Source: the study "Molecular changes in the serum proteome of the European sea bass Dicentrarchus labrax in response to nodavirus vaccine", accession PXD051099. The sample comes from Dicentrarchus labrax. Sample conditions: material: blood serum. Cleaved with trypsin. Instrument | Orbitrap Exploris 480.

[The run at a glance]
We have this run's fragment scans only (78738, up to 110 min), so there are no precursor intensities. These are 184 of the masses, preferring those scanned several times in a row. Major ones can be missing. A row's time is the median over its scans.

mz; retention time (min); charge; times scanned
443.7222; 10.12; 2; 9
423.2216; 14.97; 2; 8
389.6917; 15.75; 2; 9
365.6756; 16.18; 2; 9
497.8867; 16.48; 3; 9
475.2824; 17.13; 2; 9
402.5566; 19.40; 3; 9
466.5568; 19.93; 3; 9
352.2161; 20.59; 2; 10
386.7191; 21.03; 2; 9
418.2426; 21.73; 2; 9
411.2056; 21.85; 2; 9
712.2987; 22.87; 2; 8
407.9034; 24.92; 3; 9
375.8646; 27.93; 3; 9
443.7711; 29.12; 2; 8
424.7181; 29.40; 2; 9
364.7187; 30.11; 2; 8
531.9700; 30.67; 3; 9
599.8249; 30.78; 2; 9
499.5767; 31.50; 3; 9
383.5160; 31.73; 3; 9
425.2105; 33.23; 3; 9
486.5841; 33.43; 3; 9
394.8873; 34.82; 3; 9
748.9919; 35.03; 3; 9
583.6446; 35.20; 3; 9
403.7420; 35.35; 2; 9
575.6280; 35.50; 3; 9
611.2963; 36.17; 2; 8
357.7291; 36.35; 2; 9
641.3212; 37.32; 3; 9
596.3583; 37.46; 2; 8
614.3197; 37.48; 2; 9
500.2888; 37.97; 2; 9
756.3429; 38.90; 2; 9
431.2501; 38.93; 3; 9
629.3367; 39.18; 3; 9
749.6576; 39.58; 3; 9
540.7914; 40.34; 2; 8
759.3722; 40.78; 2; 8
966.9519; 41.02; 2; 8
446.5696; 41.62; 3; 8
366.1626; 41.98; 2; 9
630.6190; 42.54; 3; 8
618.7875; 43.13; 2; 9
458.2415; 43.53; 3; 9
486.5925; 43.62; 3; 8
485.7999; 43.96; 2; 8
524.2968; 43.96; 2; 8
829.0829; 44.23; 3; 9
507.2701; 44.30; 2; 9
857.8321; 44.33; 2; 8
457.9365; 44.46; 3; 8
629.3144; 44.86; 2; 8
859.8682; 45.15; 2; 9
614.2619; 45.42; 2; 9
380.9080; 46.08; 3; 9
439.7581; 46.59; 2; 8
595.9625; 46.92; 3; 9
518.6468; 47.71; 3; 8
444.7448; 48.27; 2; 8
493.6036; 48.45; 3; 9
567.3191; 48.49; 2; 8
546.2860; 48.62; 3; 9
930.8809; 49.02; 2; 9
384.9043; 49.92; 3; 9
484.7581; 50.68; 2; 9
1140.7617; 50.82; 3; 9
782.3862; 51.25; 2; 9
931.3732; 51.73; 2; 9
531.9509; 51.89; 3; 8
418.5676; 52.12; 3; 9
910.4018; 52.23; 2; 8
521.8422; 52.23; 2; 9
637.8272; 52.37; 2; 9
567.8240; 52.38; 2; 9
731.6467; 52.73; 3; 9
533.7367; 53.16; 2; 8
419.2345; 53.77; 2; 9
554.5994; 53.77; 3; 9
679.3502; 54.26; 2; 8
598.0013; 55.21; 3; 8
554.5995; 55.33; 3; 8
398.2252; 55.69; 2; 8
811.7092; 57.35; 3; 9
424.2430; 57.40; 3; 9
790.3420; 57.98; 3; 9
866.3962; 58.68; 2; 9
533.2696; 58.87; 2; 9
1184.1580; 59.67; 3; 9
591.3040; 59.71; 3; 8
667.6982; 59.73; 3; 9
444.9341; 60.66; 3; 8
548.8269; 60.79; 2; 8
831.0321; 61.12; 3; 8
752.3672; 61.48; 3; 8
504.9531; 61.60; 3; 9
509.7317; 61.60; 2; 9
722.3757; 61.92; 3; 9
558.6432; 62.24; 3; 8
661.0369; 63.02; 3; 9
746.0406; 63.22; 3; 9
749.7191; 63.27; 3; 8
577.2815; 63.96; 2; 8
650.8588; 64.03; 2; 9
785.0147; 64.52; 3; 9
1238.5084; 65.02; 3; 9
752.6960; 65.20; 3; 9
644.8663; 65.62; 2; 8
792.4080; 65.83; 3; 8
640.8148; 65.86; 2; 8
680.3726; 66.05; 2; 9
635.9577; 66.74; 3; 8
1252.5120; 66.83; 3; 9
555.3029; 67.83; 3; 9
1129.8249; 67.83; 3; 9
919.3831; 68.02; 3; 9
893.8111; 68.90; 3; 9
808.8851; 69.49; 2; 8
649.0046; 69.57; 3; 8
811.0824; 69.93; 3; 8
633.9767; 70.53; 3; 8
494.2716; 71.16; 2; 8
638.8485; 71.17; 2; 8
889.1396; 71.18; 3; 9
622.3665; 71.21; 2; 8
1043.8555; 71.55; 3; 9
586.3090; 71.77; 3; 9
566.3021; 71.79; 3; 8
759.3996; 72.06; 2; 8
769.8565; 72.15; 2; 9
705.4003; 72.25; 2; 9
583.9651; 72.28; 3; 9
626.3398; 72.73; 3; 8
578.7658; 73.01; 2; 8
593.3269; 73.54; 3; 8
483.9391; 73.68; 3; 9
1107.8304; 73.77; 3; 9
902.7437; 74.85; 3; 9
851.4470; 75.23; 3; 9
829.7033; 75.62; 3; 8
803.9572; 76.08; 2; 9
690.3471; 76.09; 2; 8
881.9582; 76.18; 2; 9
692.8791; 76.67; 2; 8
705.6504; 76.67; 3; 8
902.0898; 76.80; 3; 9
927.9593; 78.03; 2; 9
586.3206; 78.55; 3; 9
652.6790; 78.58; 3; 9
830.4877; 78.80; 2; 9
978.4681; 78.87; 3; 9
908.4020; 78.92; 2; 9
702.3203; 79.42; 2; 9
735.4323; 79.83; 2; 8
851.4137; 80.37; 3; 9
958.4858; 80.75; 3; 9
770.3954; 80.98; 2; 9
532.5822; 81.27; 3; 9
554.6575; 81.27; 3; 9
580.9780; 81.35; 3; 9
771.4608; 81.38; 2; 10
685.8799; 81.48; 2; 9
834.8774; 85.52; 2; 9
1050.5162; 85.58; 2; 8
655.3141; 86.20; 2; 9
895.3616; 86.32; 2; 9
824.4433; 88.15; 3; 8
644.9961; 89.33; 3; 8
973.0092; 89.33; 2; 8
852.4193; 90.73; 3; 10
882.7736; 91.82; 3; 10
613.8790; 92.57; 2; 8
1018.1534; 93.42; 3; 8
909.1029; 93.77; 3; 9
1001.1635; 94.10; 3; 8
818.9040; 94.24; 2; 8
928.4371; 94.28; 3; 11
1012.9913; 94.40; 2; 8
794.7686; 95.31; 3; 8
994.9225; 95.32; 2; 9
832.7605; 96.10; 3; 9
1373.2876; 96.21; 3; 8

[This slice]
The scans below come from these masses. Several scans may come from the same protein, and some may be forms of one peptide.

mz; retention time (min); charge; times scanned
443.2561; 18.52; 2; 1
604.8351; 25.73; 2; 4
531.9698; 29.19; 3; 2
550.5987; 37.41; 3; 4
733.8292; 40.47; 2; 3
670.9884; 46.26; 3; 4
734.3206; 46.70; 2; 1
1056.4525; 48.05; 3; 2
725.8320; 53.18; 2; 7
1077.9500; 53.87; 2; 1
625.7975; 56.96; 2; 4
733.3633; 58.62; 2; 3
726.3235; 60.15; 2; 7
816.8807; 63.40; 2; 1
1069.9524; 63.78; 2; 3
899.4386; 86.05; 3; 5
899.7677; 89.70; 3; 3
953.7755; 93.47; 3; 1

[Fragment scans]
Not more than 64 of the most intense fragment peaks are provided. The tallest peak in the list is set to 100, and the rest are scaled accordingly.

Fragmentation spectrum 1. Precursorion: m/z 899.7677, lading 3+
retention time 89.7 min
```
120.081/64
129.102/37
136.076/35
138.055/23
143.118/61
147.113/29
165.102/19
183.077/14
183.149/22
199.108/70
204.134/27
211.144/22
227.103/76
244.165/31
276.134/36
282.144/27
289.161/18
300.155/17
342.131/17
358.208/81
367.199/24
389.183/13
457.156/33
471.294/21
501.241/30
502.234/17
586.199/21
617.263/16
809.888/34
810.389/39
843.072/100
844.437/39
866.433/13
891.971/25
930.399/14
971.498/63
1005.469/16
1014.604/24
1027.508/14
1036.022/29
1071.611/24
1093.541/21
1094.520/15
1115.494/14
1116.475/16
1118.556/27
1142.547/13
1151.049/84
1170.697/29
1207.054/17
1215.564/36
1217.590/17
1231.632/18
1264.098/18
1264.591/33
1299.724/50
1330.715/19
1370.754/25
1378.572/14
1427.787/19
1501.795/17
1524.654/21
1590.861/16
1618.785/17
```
Annotation: y1 147.113; y2 204.134; y3 367.199; y13 1618.785; y13++ 809.888; y14++ 866.433; y16++ 971.498; y17++ 1036.022; y18++ 1093.541; y19++ 1151.049; y20++ 1215.564; y21++ 1264.098; y21+++ 843.072; y1-H2O 129.102; y17-NH3++ 1027.508; y19-NH3++ 1142.547; y20-NH3++ 1207.054; a2 143.118; internal-PEN(deam) 342.131; internal-PEN(deam)D 457.156; internal-PEN(deam)DE 586.199; imm. F 120.081; imm. Y 136.076; y13++ M+1 810.389; y21++ M+1 1264.591
Sequence: GLPEN(deam)DEPILPDRFLTFSC(cam)QYGK
Confidence in the match: near certain, 99%
Other contenders: -
Protein: Sushi domain-containing protein (A0A8C4NNZ1)

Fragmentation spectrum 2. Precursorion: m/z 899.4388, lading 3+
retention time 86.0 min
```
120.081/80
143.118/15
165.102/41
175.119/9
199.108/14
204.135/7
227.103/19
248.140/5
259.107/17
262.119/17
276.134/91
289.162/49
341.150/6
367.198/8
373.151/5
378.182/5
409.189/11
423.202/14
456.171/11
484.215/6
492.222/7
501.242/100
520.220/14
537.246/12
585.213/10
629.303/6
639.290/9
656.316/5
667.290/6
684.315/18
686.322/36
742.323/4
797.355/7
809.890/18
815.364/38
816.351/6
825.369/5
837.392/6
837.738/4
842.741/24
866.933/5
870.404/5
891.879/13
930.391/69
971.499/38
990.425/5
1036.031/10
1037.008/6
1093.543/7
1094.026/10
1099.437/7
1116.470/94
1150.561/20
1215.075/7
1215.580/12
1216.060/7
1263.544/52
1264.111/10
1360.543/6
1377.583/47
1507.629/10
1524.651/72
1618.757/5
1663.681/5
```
Against scan 1, the neutral mass is about 0.99 Da lighter. Recurring here: that scan's y2, y3, y13, y13++, y16++, y17++ and y18++. Shifted by that mass, divided by the ion's charge: that scan's y19++ to 1150.561, y20++ to 1215.075, y21+++ to 842.741.
Annotation: y2 204.135; y3 367.198; y6 742.323; y8 990.425; y13 1618.757; y13++ 809.890; y16++ 971.499; y17++ 1036.031; y18++ 1093.543; y19++ 1150.561; y20++ 1215.075; y21+++ 842.741; a2 143.118; imm. F 120.081; y20++ M+1 1215.580
Sequence: GLPENDEPILPDRFLTFSC(cam)QYGK
Confidence in the match: very likely, 90%
Other contenders: -
Protein: Sushi domain-containing protein (A0A8C4NNZ1)
Likely interfering peptide: FQFNFWDEGQPDNR/2 at m/z 900.39, with y1 175.119; b2 276.134; y2 289.162; b3 423.202; y4 501.242; b4 537.246; y5 629.303; b5 684.315; y6 686.322; y7 815.364; y8 930.391; y9 1116.470; y10 1263.544; y11 1377.583; y12 1524.651

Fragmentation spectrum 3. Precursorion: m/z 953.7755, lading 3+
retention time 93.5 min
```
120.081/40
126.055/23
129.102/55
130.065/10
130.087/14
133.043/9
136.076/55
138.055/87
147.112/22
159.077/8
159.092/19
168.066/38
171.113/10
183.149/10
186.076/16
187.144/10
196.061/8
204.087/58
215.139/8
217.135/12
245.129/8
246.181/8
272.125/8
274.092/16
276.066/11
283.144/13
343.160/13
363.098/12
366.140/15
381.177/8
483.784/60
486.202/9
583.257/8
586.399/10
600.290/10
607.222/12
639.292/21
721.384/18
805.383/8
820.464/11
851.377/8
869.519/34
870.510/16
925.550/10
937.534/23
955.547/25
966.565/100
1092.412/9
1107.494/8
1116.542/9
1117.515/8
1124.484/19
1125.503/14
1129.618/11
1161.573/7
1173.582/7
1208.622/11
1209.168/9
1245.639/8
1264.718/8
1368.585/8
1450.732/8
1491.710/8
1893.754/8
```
Annotation: y1 147.112; y2 246.181; y6 586.399; y9 869.519; y10 966.565; y10++ 483.784; y11 1129.618; y14 1491.710; b5 639.292; b9 1124.484; b11 1368.585; b15 1893.754; y1-H2O 129.102; y1-NH3 130.087; internal-DGGL 343.160; internal-SC(cam)D 363.098; internal-PPAD 381.177; internal-PIC(cam)D 486.202; internal-PIC(cam)DP 583.257; imm. F 120.081; imm. C(cam) 133.043; imm. Y 136.076; imm. W 159.092
Sequence: WSN(deam)HLPIC(cam)DPFSC(cam)DYPPADGGLIVK
Confidence in the match: very likely, 85%
Other contenders: -
Protein: Sushi domain-containing protein (A0A8C4NNZ1)

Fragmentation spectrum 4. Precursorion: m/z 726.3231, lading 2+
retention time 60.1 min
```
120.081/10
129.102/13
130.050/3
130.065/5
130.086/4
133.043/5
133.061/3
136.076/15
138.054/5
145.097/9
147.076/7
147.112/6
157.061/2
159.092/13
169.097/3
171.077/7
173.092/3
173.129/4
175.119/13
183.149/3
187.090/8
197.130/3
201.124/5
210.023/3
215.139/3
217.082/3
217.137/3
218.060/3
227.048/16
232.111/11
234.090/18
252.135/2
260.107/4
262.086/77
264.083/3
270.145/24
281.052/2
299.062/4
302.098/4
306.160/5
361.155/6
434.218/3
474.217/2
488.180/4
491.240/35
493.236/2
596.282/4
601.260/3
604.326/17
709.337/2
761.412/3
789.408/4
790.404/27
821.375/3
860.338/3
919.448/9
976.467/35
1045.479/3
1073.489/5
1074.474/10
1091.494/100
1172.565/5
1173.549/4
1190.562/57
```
Annotation: y1 175.119; y2 306.160; y3 434.218; y4 491.240; y5 604.326; y6 790.404; y7 919.448; y8 976.467; y9 1091.494; y10 1190.562; b2 262.086; b3 361.155; y4-NH3 474.217; y9-H2O 1073.489; y9-NH3 1074.474; a2 234.090; internal-C(cam)V-CO 232.111; internal-C(cam)V 260.107; internal-N(deam)GE 302.098; internal-N(deam)GEW 488.180; imm. C(cam) 133.043; imm. W 159.092
Sequence: TC(cam)VN(deam)GEWIGQMR
Confidence in the match: near certain, 99%
Other contenders: -
Protein: Sushi domain-containing protein (A0A8C4NNZ1)

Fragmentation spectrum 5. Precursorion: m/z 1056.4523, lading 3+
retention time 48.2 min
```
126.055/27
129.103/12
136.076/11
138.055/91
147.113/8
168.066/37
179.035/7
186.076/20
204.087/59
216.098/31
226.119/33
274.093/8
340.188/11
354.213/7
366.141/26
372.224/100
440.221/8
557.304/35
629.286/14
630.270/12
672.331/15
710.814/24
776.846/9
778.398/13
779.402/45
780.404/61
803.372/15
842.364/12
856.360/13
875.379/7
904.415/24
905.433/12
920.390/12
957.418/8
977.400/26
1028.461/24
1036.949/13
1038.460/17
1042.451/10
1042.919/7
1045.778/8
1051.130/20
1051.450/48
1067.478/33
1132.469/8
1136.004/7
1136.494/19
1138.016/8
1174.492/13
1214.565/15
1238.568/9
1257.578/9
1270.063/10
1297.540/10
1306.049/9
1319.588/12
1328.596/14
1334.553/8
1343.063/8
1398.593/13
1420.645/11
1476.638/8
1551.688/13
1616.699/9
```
Annotation: y1 147.113; y3 372.224; y5 557.304; y6 672.331; y7 803.372; y8 904.415; y9 1067.478; y10 1214.565; y11 1328.596; y13 1616.699; y23++ 1476.638; b2 216.098; b5 630.270; b10 1257.578; b10++ 629.286; b11 1420.645; b11++ 710.814; b12 1551.688; b13++ 856.360; b14++ 920.390; b15++ 977.400; b17++ 1132.469; b20++ 1306.049; b21++ 1334.553; b22++ 1398.593; y1-H2O 129.103; y3-H2O 354.213; b18-NH3++ 1174.492; internal-QP 226.119; imm. Y 136.076
Sequence: SQYNHNERVEYMC(cam)QNFYTMDGQPQK
Confidence in the match: near certain, 99%
Other contenders: -
Protein: Sushi domain-containing protein (A0A8C4NNZ1)

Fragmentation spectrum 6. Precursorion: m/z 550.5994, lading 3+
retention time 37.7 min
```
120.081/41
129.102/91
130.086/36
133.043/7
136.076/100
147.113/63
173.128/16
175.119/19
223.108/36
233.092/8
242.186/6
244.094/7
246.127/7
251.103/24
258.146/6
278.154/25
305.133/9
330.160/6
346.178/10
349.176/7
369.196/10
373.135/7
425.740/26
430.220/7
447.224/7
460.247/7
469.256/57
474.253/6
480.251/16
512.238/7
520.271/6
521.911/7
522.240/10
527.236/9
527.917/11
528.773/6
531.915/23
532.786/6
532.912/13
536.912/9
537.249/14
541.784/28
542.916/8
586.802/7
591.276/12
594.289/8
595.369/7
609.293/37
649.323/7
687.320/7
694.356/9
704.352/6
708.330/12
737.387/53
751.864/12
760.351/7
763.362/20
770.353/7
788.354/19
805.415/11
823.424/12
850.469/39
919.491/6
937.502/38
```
Annotation: y1 147.113; y2 278.154; y4 520.271; y5 649.323; y6 763.362; b3 430.220; b6 788.354; y1-H2O 129.102; y1-NH3 130.086; b6-H2O 770.353; a1 133.043; a2 246.127
Sequence: C(cam)LRPC(cam)TVNEELMK
Confidence in the match: near certain, 99%
Other contenders: -
Protein: Sushi domain-containing protein (A0A8C4NNZ1)

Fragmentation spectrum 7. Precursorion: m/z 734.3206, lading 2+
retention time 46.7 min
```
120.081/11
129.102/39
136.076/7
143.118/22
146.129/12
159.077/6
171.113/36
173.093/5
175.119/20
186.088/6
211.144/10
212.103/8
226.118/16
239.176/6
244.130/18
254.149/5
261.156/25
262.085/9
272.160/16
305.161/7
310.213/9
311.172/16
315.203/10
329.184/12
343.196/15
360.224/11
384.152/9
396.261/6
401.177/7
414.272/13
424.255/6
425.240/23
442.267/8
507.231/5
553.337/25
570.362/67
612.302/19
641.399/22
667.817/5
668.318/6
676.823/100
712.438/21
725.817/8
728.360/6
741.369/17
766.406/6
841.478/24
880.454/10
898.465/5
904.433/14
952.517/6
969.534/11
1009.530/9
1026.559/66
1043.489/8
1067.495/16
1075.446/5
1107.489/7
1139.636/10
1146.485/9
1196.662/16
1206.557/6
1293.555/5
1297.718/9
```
Annotation: y1 175.119; y4 507.231; y9 1107.489; y10 1206.557; b2 262.085; b10 1146.485; y9-CH4SO 1043.489
Sequence: TC(cam)VN(deam)GEWIGQM(ox)R
Confidence in the match: toss-up, 40%
Other contenders: -
Protein: Sushi domain-containing protein (A0A8C4NNZ1), if the peptide is right

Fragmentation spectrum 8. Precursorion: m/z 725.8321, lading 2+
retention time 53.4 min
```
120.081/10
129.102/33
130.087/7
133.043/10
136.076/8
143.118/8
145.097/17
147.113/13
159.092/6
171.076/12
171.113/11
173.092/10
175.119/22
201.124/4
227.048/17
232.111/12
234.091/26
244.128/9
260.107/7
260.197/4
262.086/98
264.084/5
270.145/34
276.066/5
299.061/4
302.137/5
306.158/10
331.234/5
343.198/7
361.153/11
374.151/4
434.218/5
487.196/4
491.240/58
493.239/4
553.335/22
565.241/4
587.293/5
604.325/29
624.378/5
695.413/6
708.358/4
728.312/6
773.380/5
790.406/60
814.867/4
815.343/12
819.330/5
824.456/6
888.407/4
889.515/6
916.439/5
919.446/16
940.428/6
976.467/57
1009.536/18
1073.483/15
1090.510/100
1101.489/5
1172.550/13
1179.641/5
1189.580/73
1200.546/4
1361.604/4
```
Compared with scan 4, the neutral mass is about 0.98 Da lighter. Shared peaks include scan 4's y1, y2, y3, y4, y5, y6, y7 and y8. Moved by the same mass: that scan's y9 to 1090.510, y10 to 1189.580.
Annotation: y1 175.119; y2 306.158; y3 434.218; y4 491.240; y5 604.325; y6 790.406; y7 919.446; y8 976.467; y9 1090.510; y10 1189.580; b2 262.086; b3 361.153; y5-NH3 587.293; y6-NH3 773.380; y9-NH3 1073.483; y10-NH3 1172.550; a2 234.091; internal-IG-CO 143.118; internal-IG 171.113; internal-C(cam)V-CO 232.111; internal-C(cam)V 260.107; internal-C(cam)VN 374.151; internal-NGEW 487.196; imm. C(cam) 133.043; imm. W 159.092
Sequence: TC(cam)VNGEWIGQMR
Confidence in the match: near certain, 99%
Other contenders: -
Protein: Sushi domain-containing protein (A0A8C4NNZ1)

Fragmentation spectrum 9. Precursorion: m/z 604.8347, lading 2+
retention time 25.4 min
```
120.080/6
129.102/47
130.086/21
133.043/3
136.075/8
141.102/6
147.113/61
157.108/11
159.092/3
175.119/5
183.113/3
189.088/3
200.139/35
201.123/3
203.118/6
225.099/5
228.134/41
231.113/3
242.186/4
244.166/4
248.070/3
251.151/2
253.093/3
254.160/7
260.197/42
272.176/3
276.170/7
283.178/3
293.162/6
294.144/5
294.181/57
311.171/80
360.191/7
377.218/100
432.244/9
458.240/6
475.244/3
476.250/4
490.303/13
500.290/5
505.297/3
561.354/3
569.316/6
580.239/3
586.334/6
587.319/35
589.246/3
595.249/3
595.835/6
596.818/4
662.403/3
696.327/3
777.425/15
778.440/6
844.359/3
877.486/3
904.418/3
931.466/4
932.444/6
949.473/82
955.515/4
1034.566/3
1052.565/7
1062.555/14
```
Annotation: y1 147.113; y2 260.197; y4 432.244; y9 955.515; y10 1052.565; b2 254.160; b5 561.354; b6 662.403; b7 777.425; b9 949.473; b9++ 475.244; b10 1062.555; y1-H2O 129.102; y1-NH3 130.086; y2-H2O 242.186; y10-H2O 1034.566; b5-H2O++ 272.176; b9-H2O 931.466; b9-NH3 932.444; prec-H2O++ 595.835
Sequence: RPPPLTDGDIK
Confidence in the match: near certain, 99%
Other contenders: -
Protein: Sushi domain-containing protein (A0A8C4NNZ1)

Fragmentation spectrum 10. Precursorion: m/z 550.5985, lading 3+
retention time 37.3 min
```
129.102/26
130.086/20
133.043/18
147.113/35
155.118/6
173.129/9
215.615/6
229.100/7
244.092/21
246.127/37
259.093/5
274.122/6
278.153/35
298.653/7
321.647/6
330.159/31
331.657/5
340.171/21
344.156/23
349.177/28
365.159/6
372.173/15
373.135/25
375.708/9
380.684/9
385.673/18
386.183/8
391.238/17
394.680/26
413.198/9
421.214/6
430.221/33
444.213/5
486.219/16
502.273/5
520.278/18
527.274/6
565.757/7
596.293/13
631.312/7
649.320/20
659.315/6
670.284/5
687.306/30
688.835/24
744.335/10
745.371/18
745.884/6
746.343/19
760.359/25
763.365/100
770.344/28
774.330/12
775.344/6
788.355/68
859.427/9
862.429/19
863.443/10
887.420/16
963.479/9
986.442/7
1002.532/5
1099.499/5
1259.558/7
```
The same precursor as scan 6 and at about the same time. Recurring here: scan 6's b3, b6, y1, y2, y4, y5 and y6.
Annotation: y1 147.113; y2 278.153; y3 391.238; y4 520.278; y5 649.320; y6 763.365; y7 862.429; y8 963.479; y11++ 688.835; y12++ 745.371; b2 274.122; b3 430.221; b3++ 215.615; b4 527.274; b5 687.306; b5++ 344.156; b6 788.355; b6++ 394.680; b7 887.420; b7++ 444.213; b9++ 565.757; b10 1259.558; y1-H2O 129.102; y1-NH3 130.086; y4-H2O 502.273; y5-H2O 631.312; y6-NH3 746.343; b3-NH3 413.198; b5-NH3 670.284; b6-H2O 770.344; b6-H2O++ 385.673; a1 133.043; a2 246.127; a5 659.315; a6 760.359; a7 859.427; internal-NE 244.092; internal-EE 259.093; internal-EEL 372.173; internal-NEE 373.135; internal-NEEL 486.219
Sequence: C(cam)LRPC(cam)TVNEELMK
Confidence in the match: near certain, 99%
Other contenders: -
Protein: Sushi domain-containing protein (A0A8C4NNZ1)

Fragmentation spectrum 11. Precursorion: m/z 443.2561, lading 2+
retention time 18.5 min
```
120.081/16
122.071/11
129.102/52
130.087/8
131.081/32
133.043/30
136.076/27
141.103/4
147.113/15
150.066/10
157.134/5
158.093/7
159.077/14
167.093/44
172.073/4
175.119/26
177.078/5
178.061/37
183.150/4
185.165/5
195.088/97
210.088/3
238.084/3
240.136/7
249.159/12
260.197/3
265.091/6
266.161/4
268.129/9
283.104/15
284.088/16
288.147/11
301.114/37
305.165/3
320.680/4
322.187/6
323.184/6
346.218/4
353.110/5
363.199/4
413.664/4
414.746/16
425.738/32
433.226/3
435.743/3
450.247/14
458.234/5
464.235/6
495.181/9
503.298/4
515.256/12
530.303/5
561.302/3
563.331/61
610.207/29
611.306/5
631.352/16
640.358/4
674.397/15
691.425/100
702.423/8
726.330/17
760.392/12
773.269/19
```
Annotation: y1 175.119; y2 322.187; y3 450.247; y4 563.331; y5 691.425; y5++ 346.218; y6++ 414.746; b2 195.088; b3 323.184; y1-NH3 158.093; y2-NH3 305.165; y5-NH3 674.397; b2-H2O 177.078; a2 167.093; internal-HK 266.161; imm. F 120.081
Sequence: GHKLQFR
Confidence in the match: near certain, 99%
Other contenders: -
Protein: Sushi domain-containing protein (A0A8C4NNZ1)

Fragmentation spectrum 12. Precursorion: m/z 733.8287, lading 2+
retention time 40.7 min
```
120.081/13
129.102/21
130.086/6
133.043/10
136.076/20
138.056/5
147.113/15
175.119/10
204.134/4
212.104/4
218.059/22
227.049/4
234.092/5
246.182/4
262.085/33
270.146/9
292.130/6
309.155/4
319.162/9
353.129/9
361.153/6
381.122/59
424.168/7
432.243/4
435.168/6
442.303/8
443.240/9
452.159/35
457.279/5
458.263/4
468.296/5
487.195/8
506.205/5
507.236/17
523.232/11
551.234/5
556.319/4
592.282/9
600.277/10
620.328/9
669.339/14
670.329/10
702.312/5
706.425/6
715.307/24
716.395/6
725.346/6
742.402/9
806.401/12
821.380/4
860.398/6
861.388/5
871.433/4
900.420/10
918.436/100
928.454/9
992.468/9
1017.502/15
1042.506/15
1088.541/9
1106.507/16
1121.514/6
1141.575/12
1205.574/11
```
Against scan 8, this peptide measures about 15.99 Da heavier. Shared peaks include that scan's b2, b3 and y1. Shifted by that mass: that scan's y4 to 507.236, y5 to 620.328, y6 to 806.401, y8 to 992.468, y9 to 1106.507.
Annotation: y1 175.119; y4 507.236; y5 620.328; y6 806.401; y8 992.468; y9 1106.507; y10 1205.574; b2 262.085; b3 361.153; y4-CH4SO 443.240; y5-CH4SO 556.319; y6-CH4SO 742.402; y9-CH4SO 1042.506; y10-CH4SO 1141.575; a2 234.092; imm. C(cam) 133.043
Sequence: TC(cam)VNGEWIGQM(ox)R
Confidence in the match: near certain, 99%
Other contenders: -
Protein: Sushi domain-containing protein (A0A8C4NNZ1)

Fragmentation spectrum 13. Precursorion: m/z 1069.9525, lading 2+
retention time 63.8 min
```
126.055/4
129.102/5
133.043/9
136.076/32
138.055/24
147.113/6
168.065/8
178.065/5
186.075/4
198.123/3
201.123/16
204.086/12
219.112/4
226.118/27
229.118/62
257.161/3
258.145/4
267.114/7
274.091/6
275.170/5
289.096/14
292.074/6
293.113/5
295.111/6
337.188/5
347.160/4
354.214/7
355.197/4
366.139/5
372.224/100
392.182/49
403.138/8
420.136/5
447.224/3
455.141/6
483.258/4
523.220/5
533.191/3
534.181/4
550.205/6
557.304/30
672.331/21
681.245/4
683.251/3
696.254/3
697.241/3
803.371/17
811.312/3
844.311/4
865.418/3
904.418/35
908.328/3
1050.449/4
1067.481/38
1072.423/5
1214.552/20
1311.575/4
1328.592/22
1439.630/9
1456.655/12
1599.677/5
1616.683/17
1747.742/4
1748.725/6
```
Against scan 5, the neutral mass is about 1028.44 Da lighter. Shared peaks include scan 5's y5, y6, y7, y8, y9, y10, y11 and y13.
Annotation: y1 147.113; y2 275.170; y3 372.224; y5 557.304; y6 672.331; y7 803.371; y8 904.418; y9 1067.481; y10 1214.552; y11 1328.592; y12 1456.655; y13 1616.683; b2 229.118; b3 392.182; b4 523.220; b5 683.251; b6 811.312; b8 1072.423; y1-H2O 129.102; y2-H2O 257.161; y2-NH3 258.145; y3-H2O 354.214; y3-NH3 355.197; y4-NH3 483.258; y9-NH3 1050.449; y11-NH3 1311.575; y12-NH3 1439.630; b7-NH3 908.328; a2 201.123; internal-QP-CO 198.123; internal-QP 226.118; internal-YM-CO 267.114; internal-C(cam)Q 289.096; internal-EY 293.113; internal-YM 295.111; internal-C(cam)QN 403.138; internal-MC(cam)Q 420.136; internal-YMC(cam) 455.141; internal-MC(cam)QN 534.181; internal-C(cam)QNF 550.205; imm. C(cam) 133.043; imm. Y 136.076
Sequence: VEYMC(cam)QNFYTMDGQPQK
Confidence in the match: near certain, 99%
Other contenders: -
Protein: Sushi domain-containing protein (A0A8C4NNZ1)

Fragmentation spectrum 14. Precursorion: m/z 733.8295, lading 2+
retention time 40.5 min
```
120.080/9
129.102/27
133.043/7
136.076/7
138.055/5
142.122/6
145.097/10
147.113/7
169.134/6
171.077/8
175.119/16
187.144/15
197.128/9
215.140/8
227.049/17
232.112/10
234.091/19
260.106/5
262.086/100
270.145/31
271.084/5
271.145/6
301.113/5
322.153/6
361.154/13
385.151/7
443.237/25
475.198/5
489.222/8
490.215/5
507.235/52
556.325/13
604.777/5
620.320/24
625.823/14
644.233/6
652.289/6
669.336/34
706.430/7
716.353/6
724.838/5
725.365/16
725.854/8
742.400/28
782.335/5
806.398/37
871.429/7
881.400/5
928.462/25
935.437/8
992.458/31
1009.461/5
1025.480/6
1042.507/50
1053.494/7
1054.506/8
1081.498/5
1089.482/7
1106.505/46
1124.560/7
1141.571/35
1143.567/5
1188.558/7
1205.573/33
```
Same precursor as scan 12 and at about the same time. The peaks in common include that scan's b3, y1, y4, y5, y6, y8, y9 and y10.
Annotation: y1 175.119; y2 322.153; y4 507.235; y5 620.320; y6 806.398; y7 935.437; y8 992.458; y9 1106.505; y10 1205.573; b2 262.086; b3 361.154; b4 475.198; y4-CH4SO 443.237; y4-H2O 489.222; y6-CH4SO 742.400; y8-CH4SO 928.462; y9-CH4SO 1042.507; y9-NH3 1089.482; y10-CH4SO 1141.571; b6-NH3 644.233; a2 234.091; internal-C(cam)V-CO 232.112; internal-C(cam)V 260.106; internal-NGE 301.113; imm. C(cam) 133.043
Sequence: TC(cam)VNGEWIGQM(ox)R
Confidence in the match: near certain, 99%
Other contenders: -
Protein: Sushi domain-containing protein (A0A8C4NNZ1)

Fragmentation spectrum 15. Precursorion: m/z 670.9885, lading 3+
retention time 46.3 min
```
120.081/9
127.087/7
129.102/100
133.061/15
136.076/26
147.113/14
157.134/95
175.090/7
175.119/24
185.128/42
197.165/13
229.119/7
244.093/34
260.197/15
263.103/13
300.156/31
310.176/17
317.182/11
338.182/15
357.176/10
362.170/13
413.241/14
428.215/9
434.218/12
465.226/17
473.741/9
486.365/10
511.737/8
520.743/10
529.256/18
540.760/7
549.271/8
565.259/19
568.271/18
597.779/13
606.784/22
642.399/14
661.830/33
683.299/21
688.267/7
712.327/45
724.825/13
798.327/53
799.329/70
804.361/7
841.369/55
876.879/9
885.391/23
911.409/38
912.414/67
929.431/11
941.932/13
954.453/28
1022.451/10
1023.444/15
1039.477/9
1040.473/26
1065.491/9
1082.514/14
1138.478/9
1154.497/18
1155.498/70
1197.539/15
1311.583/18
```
Annotation: y1 175.119; y3 434.218; y4 565.259; y5 712.327; y6 841.369; y7 954.453; y8 1082.514; y9 1197.539; y10 1311.583; y11++ 724.825; y14++ 885.391; y15++ 941.932; b8++ 465.226; b9++ 529.256; y8-NH3 1065.491; y14-NH3++ 876.879; b8-NH3 912.414; b9-NH3 1040.473; b9-NH3++ 520.743; internal-DQL 357.176; imm. F 120.081; imm. Y 136.076
Sequence: KLYSAHNDQLEFMC(cam)VR
Confidence in the match: near certain, 99%
Other contenders: -
Protein: Sushi domain-containing protein (A0A8C4NNZ1)
Likely interfering peptide: ALDQLDDTEYR/2 at m/z 669.81, with b2 185.128; b3 300.156; y2 338.182; b4 428.215; y4 568.271; y5 683.299; y6 798.327; y7 911.409; y9 1154.497

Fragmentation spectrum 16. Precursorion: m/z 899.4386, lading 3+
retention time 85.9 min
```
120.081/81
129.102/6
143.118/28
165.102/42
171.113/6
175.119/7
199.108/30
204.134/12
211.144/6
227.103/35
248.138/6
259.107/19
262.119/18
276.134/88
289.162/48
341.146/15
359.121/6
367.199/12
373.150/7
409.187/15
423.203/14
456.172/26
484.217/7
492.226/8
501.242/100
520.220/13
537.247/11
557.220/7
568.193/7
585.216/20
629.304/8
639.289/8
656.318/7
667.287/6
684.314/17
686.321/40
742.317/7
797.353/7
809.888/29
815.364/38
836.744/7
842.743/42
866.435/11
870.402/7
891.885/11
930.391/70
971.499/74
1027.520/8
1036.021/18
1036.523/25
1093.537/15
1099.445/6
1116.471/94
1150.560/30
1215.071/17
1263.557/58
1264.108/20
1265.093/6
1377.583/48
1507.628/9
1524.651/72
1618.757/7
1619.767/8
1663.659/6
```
Same precursor as scan 2 and at about the same time. The peaks in common include scan 2's y13, y13++, y16++, y17++, y18++, y19++, y20++ and y21+++.
Annotation: y2 204.134; y3 367.199; y6 742.317; y13 1618.757; y13++ 809.888; y14++ 866.435; y16++ 971.499; y17++ 1036.021; y18++ 1093.537; y19++ 1150.560; y20++ 1215.071; y21+++ 842.743; b2 171.113; y1-H2O 129.102; y17-NH3++ 1027.520; a2 143.118; internal-PEN 341.146; internal-END 359.121; internal-PEND 456.172; internal-PENDE 585.216; imm. F 120.081; y17++ M+1 1036.523; y13 M+1 1619.767
Sequence: GLPENDEPILPDRFLTFSC(cam)QYGK
Confidence in the match: near certain, 99%
Other contenders: -
Protein: Sushi domain-containing protein (A0A8C4NNZ1)
Likely interfering peptide: FQFNFWDEGQPDNR/2 at m/z 900.39, with y1 175.119; b2 276.134; y2 289.162; b3 423.203; y4 501.242; b4 537.247; y5 629.304; b5 684.314; y6 686.321; y7 815.364; y8 930.391; y9 1116.471; y11 1377.583; y12 1524.651

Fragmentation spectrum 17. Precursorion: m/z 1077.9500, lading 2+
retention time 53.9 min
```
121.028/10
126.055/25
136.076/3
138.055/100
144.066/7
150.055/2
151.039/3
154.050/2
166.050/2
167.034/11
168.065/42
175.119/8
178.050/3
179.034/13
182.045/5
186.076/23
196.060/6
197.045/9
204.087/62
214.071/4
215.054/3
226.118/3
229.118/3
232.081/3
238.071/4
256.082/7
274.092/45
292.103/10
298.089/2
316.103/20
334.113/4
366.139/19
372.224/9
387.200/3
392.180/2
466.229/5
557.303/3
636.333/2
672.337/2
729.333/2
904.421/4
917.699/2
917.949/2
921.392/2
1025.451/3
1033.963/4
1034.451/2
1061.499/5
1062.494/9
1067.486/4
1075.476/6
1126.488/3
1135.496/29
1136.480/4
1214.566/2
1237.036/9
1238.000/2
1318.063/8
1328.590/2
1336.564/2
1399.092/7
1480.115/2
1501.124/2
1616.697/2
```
Compared with scan 13, this peptide measures about 15.99 Da heavier. The peaks in common include that scan's y3, y5, y6, y8, y9, y10, y11 and y13.
Annotation: y3 372.224; y5 557.303; y6 672.337; y8 904.421; y9 1067.486; y10 1214.566; y11 1328.590; y13 1616.697; b2 229.118; b3 392.180; imm. Y 136.076
Sequence: VEYM(ox)C(cam)QNFYTMDGQPQK
Confidence in the match: very likely, 90%
Other contenders: -
Protein: Sushi domain-containing protein (A0A8C4NNZ1)

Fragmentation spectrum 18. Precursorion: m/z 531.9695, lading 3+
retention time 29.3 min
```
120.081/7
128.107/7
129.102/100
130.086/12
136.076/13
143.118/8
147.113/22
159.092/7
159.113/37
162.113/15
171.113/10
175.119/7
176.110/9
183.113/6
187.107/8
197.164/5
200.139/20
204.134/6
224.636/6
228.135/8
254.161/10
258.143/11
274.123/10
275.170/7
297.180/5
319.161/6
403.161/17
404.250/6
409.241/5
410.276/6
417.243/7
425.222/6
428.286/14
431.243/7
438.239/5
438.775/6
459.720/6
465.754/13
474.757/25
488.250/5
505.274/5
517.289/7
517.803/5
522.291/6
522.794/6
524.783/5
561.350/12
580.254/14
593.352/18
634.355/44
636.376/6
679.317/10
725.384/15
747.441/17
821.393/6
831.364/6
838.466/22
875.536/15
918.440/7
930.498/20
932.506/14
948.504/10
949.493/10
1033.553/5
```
Relative to scan 9, this peptide measures about 385.23 Da heavier. Shared peaks include scan 9's b2, b5 and y1.
Annotation: y1 147.113; y4 404.250; y8++ 409.241; y9 932.506; y10 1033.553; b2 254.161; b3++ 176.110; b4++ 224.636; b5 561.350; y1-H2O 129.102; y1-NH3 130.086; b4-NH3 431.243
Sequence: RPPPLTDGDIKGSLK
Confidence in the match: very likely, 90%
Other contenders: -
Protein: Sushi domain-containing protein (A0A8C4NNZ1)

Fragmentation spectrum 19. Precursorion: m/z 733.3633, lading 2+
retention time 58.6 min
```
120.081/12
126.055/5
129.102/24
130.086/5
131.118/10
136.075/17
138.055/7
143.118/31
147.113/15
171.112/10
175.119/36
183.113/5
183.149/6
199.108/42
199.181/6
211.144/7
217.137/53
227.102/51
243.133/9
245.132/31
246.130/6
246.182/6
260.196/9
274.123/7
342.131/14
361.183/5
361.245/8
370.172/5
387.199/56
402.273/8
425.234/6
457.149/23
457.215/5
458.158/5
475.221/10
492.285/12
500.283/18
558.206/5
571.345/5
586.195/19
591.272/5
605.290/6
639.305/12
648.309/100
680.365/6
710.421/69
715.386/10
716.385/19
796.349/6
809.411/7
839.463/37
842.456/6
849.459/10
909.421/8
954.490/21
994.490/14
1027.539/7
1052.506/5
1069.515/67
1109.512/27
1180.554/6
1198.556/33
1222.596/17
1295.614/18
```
Annotation: y1 175.119; y3 387.199; y4 500.283; y6 710.421; y7 839.463; y8 954.490; y9 1069.515; y10 1198.556; y11 1295.614; y11++ 648.309; b2 171.112; y3-NH3 370.172; y10-H2O 1180.554; y10-NH3++ 591.272; y11-H2O++ 639.305; a2 143.118; internal-LP-CO 183.149; internal-PE-CO 199.108; internal-LP 211.144; internal-PE 227.102; internal-PEN(deam) 342.131; internal-PEN(deam)DE 586.195
Sequence: GLPEN(deam)DEPILPDR
Confidence in the match: near certain, 99%
Other contenders: -
Protein: Sushi domain-containing protein (A0A8C4NNZ1)

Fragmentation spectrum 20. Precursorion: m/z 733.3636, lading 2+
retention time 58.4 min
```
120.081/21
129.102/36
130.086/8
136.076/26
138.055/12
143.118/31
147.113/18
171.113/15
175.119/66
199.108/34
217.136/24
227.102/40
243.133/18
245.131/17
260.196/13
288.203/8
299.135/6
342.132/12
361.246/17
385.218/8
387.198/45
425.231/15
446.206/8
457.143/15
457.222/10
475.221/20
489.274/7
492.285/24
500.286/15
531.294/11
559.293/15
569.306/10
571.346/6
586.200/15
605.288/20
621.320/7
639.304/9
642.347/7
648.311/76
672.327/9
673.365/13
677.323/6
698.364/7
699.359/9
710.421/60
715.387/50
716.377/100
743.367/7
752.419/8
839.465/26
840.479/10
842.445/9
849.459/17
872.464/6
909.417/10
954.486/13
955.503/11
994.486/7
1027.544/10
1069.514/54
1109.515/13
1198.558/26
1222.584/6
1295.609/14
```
The same precursor as scan 19 and at about the same time. Shared peaks include that scan's y4, y6, y7, y8, y9, y10, y11 and y11++.
Annotation: y1 175.119; y3 387.198; y4 500.286; y6 710.421; y7 839.465; y8 954.486; y9 1069.514; y10 1198.558; y11 1295.609; y11++ 648.311; b2 171.113; y11-H2O++ 639.304; a2 143.118; internal-PEN(deam) 342.132; internal-PEN(deam)DE 586.200
Sequence: GLPEN(deam)DEPILPDR
Confidence in the match: near certain, 99%
Other contenders: -
Protein: Sushi domain-containing protein (A0A8C4NNZ1)

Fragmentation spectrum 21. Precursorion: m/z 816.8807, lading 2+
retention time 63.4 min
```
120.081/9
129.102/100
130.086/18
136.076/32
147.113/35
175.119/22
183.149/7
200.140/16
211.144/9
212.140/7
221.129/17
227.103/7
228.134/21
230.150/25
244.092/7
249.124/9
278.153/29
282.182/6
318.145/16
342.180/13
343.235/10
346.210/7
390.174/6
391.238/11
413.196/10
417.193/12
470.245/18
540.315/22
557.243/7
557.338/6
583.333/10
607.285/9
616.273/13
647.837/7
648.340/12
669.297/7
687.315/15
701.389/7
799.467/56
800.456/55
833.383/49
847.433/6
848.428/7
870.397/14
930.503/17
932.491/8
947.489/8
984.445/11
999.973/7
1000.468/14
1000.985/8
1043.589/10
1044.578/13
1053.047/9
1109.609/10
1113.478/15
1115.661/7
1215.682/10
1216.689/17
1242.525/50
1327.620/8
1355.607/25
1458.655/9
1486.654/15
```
Compared with scan 10, this peptide measures about 17.03 Da lighter. Recurring here: scan 10's y1, y2 and y3. Moved by the same mass, divided by the ion's charge: that scan's b3 to 413.196, b7 to 870.397, b9++ to 557.243, b10 to 1242.525.
Annotation: y1 147.113; y2 278.153; y3 391.238; b3 413.196; b7 870.397; b8 984.445; b9 1113.478; b9++ 557.243; b10 1242.525; b11 1355.607; b12 1486.654; y1-H2O 129.102; y1-NH3 130.086; b11-H2O++ 669.297; a11 1327.620; a12 1458.655
Sequence: C(pyrocam)LRPC(cam)TVNEELMK
Confidence in the match: likely, 70%
Other contenders: -
Protein: Sushi domain-containing protein (A0A8C4NNZ1), if the peptide is right

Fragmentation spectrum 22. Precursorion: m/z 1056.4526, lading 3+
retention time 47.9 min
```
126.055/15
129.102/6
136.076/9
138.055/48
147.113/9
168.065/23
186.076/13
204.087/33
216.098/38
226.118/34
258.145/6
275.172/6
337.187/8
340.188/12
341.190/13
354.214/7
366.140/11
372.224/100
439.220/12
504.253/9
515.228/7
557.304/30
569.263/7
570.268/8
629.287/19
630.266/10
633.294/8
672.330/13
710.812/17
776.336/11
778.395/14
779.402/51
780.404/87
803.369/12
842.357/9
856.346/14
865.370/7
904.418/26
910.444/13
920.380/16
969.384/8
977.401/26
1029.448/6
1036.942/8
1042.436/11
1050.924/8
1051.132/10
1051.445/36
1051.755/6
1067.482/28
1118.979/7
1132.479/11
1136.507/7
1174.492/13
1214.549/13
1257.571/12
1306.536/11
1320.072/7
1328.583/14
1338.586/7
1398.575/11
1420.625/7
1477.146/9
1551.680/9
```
The same precursor as scan 5 and at about the same time. The peaks in common include that scan's y3, y5, y6, y7, y8, y9, y10 and y11.
Annotation: y1 147.113; y2 275.172; y3 372.224; y5 557.304; y6 672.330; y7 803.369; y8 904.418; y9 1067.482; y10 1214.549; y11 1328.583; b2 216.098; b5 630.266; b8 1029.448; b8++ 515.228; b10 1257.571; b10++ 629.287; b11 1420.625; b11++ 710.812; b12++ 776.336; b13++ 856.346; b14++ 920.380; b15++ 977.401; b22++ 1398.575; y1-H2O 129.102; y2-NH3 258.145; y3-H2O 354.214; internal-QP 226.118; imm. Y 136.076
Sequence: SQYNHNERVEYMC(cam)QNFYTMDGQPQK
Confidence in the match: near certain, 99%
Other contenders: -
Protein: Sushi domain-containing protein (A0A8C4NNZ1)

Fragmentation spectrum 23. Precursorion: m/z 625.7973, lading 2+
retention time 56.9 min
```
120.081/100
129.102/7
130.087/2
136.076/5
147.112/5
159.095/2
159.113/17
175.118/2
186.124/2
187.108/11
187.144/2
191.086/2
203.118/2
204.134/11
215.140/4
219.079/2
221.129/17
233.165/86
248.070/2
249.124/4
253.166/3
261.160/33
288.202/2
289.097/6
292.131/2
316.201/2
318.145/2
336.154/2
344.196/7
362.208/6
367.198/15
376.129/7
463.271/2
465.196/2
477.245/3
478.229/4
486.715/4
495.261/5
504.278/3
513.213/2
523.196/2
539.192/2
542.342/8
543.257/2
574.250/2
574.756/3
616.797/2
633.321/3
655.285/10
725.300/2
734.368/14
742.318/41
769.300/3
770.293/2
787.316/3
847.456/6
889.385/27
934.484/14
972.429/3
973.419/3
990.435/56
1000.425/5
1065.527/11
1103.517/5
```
Against scan 16, the neutral mass is about 1445.71 Da lighter. The peaks in common include scan 16's y2, y3 and y6.
Annotation: y1 147.112; y2 204.134; y3 367.198; y5 655.285; y6 742.318; y7 889.385; y8 990.435; y9 1103.517; b2 261.160; b3 362.208; y1-H2O 129.102; y1-NH3 130.087; y2-H2O 186.124; y2-NH3 187.108; y4-H2O 477.245; y4-NH3 478.229; y8-H2O 972.429; y8-H2O++ 486.715; y9-H2O++ 543.257; b3-H2O 344.196; a2 233.165; prec-H2O++ 616.797; internal-LT-CO 187.144; internal-LT 215.140; internal-TF-CO 221.129; internal-SC(cam) 248.070; internal-TF 249.124; internal-C(cam)Q 289.097; internal-QY 292.131; internal-TFS-H2O 318.145; internal-TFS 336.154; internal-SC(cam)Q 376.129; internal-FSC(cam)Q 523.196; internal-SC(cam)QY 539.192; imm. F 120.081; imm. Y 136.076
Sequence: FLTFSC(cam)QYGK
Confidence in the match: near certain, 99%
Other contenders: -
Protein: Sushi domain-containing protein (A0A8C4NNZ1)
Likely interfering peptide: SVMSLTESELR/2 at m/z 626.32, with y1 175.118; y2 288.202; y4 504.278; y5 633.321; y6 734.368; y7 847.456; y8 934.484; y9 1065.527

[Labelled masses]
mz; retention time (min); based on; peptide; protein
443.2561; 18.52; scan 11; GHKLQFR; Sushi domain-containing protein (A0A8C4NNZ1)
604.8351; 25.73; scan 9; RPPPLTDGDIK; Sushi domain-containing protein (A0A8C4NNZ1)
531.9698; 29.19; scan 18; RPPPLTDGDIKGSLK; Sushi domain-containing protein (A0A8C4NNZ1)
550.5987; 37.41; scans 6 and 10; C(cam)LRPC(cam)TVNEELMK; Sushi domain-containing protein (A0A8C4NNZ1)
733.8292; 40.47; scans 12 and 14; TC(cam)VNGEWIGQM(ox)R; Sushi domain-containing protein (A0A8C4NNZ1)
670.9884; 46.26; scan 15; KLYSAHNDQLEFMC(cam)VR; Sushi domain-containing protein (A0A8C4NNZ1)
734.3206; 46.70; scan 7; TC(cam)VN(deam)GEWIGQM(ox)R (only a guess); Sushi domain-containing protein (A0A8C4NNZ1), if the peptide is right
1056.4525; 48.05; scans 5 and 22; SQYNHNERVEYMC(cam)QNFYTMDGQPQK; Sushi domain-containing protein (A0A8C4NNZ1)
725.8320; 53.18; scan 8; TC(cam)VNGEWIGQMR; Sushi domain-containing protein (A0A8C4NNZ1)
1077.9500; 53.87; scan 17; VEYM(ox)C(cam)QNFYTMDGQPQK; Sushi domain-containing protein (A0A8C4NNZ1)
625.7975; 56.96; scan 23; FLTFSC(cam)QYGK; Sushi domain-containing protein (A0A8C4NNZ1)
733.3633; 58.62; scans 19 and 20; GLPEN(deam)DEPILPDR; Sushi domain-containing protein (A0A8C4NNZ1)
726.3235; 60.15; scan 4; TC(cam)VN(deam)GEWIGQMR; Sushi domain-containing protein (A0A8C4NNZ1)
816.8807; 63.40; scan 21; C(pyrocam)LRPC(cam)TVNEELMK (uncertain); Sushi domain-containing protein (A0A8C4NNZ1), if the peptide is right
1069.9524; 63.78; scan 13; VEYMC(cam)QNFYTMDGQPQK; Sushi domain-containing protein (A0A8C4NNZ1)
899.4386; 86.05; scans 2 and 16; GLPENDEPILPDRFLTFSC(cam)QYGK; Sushi domain-containing protein (A0A8C4NNZ1)
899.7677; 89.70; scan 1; GLPEN(deam)DEPILPDRFLTFSC(cam)QYGK; Sushi domain-containing protein (A0A8C4NNZ1)
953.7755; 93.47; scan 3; WSN(deam)HLPIC(cam)DPFSC(cam)DYPPADGGLIVK; Sushi domain-containing protein (A0A8C4NNZ1)

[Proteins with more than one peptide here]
- Scans 1, 2, 3, 4, 5, 6, 8, 9, 10, 11, 12, 13, 14, 15, 16, 17, 18, 19, 20, 22 and 23: 12 peptides of Sushi domain-containing protein (A0A8C4NNZ1). These scans cover residues 865-912, 970-976, 1012-1076 and 1089-1104 of its 1129 residues. Scans 7 and 21 may belong here too.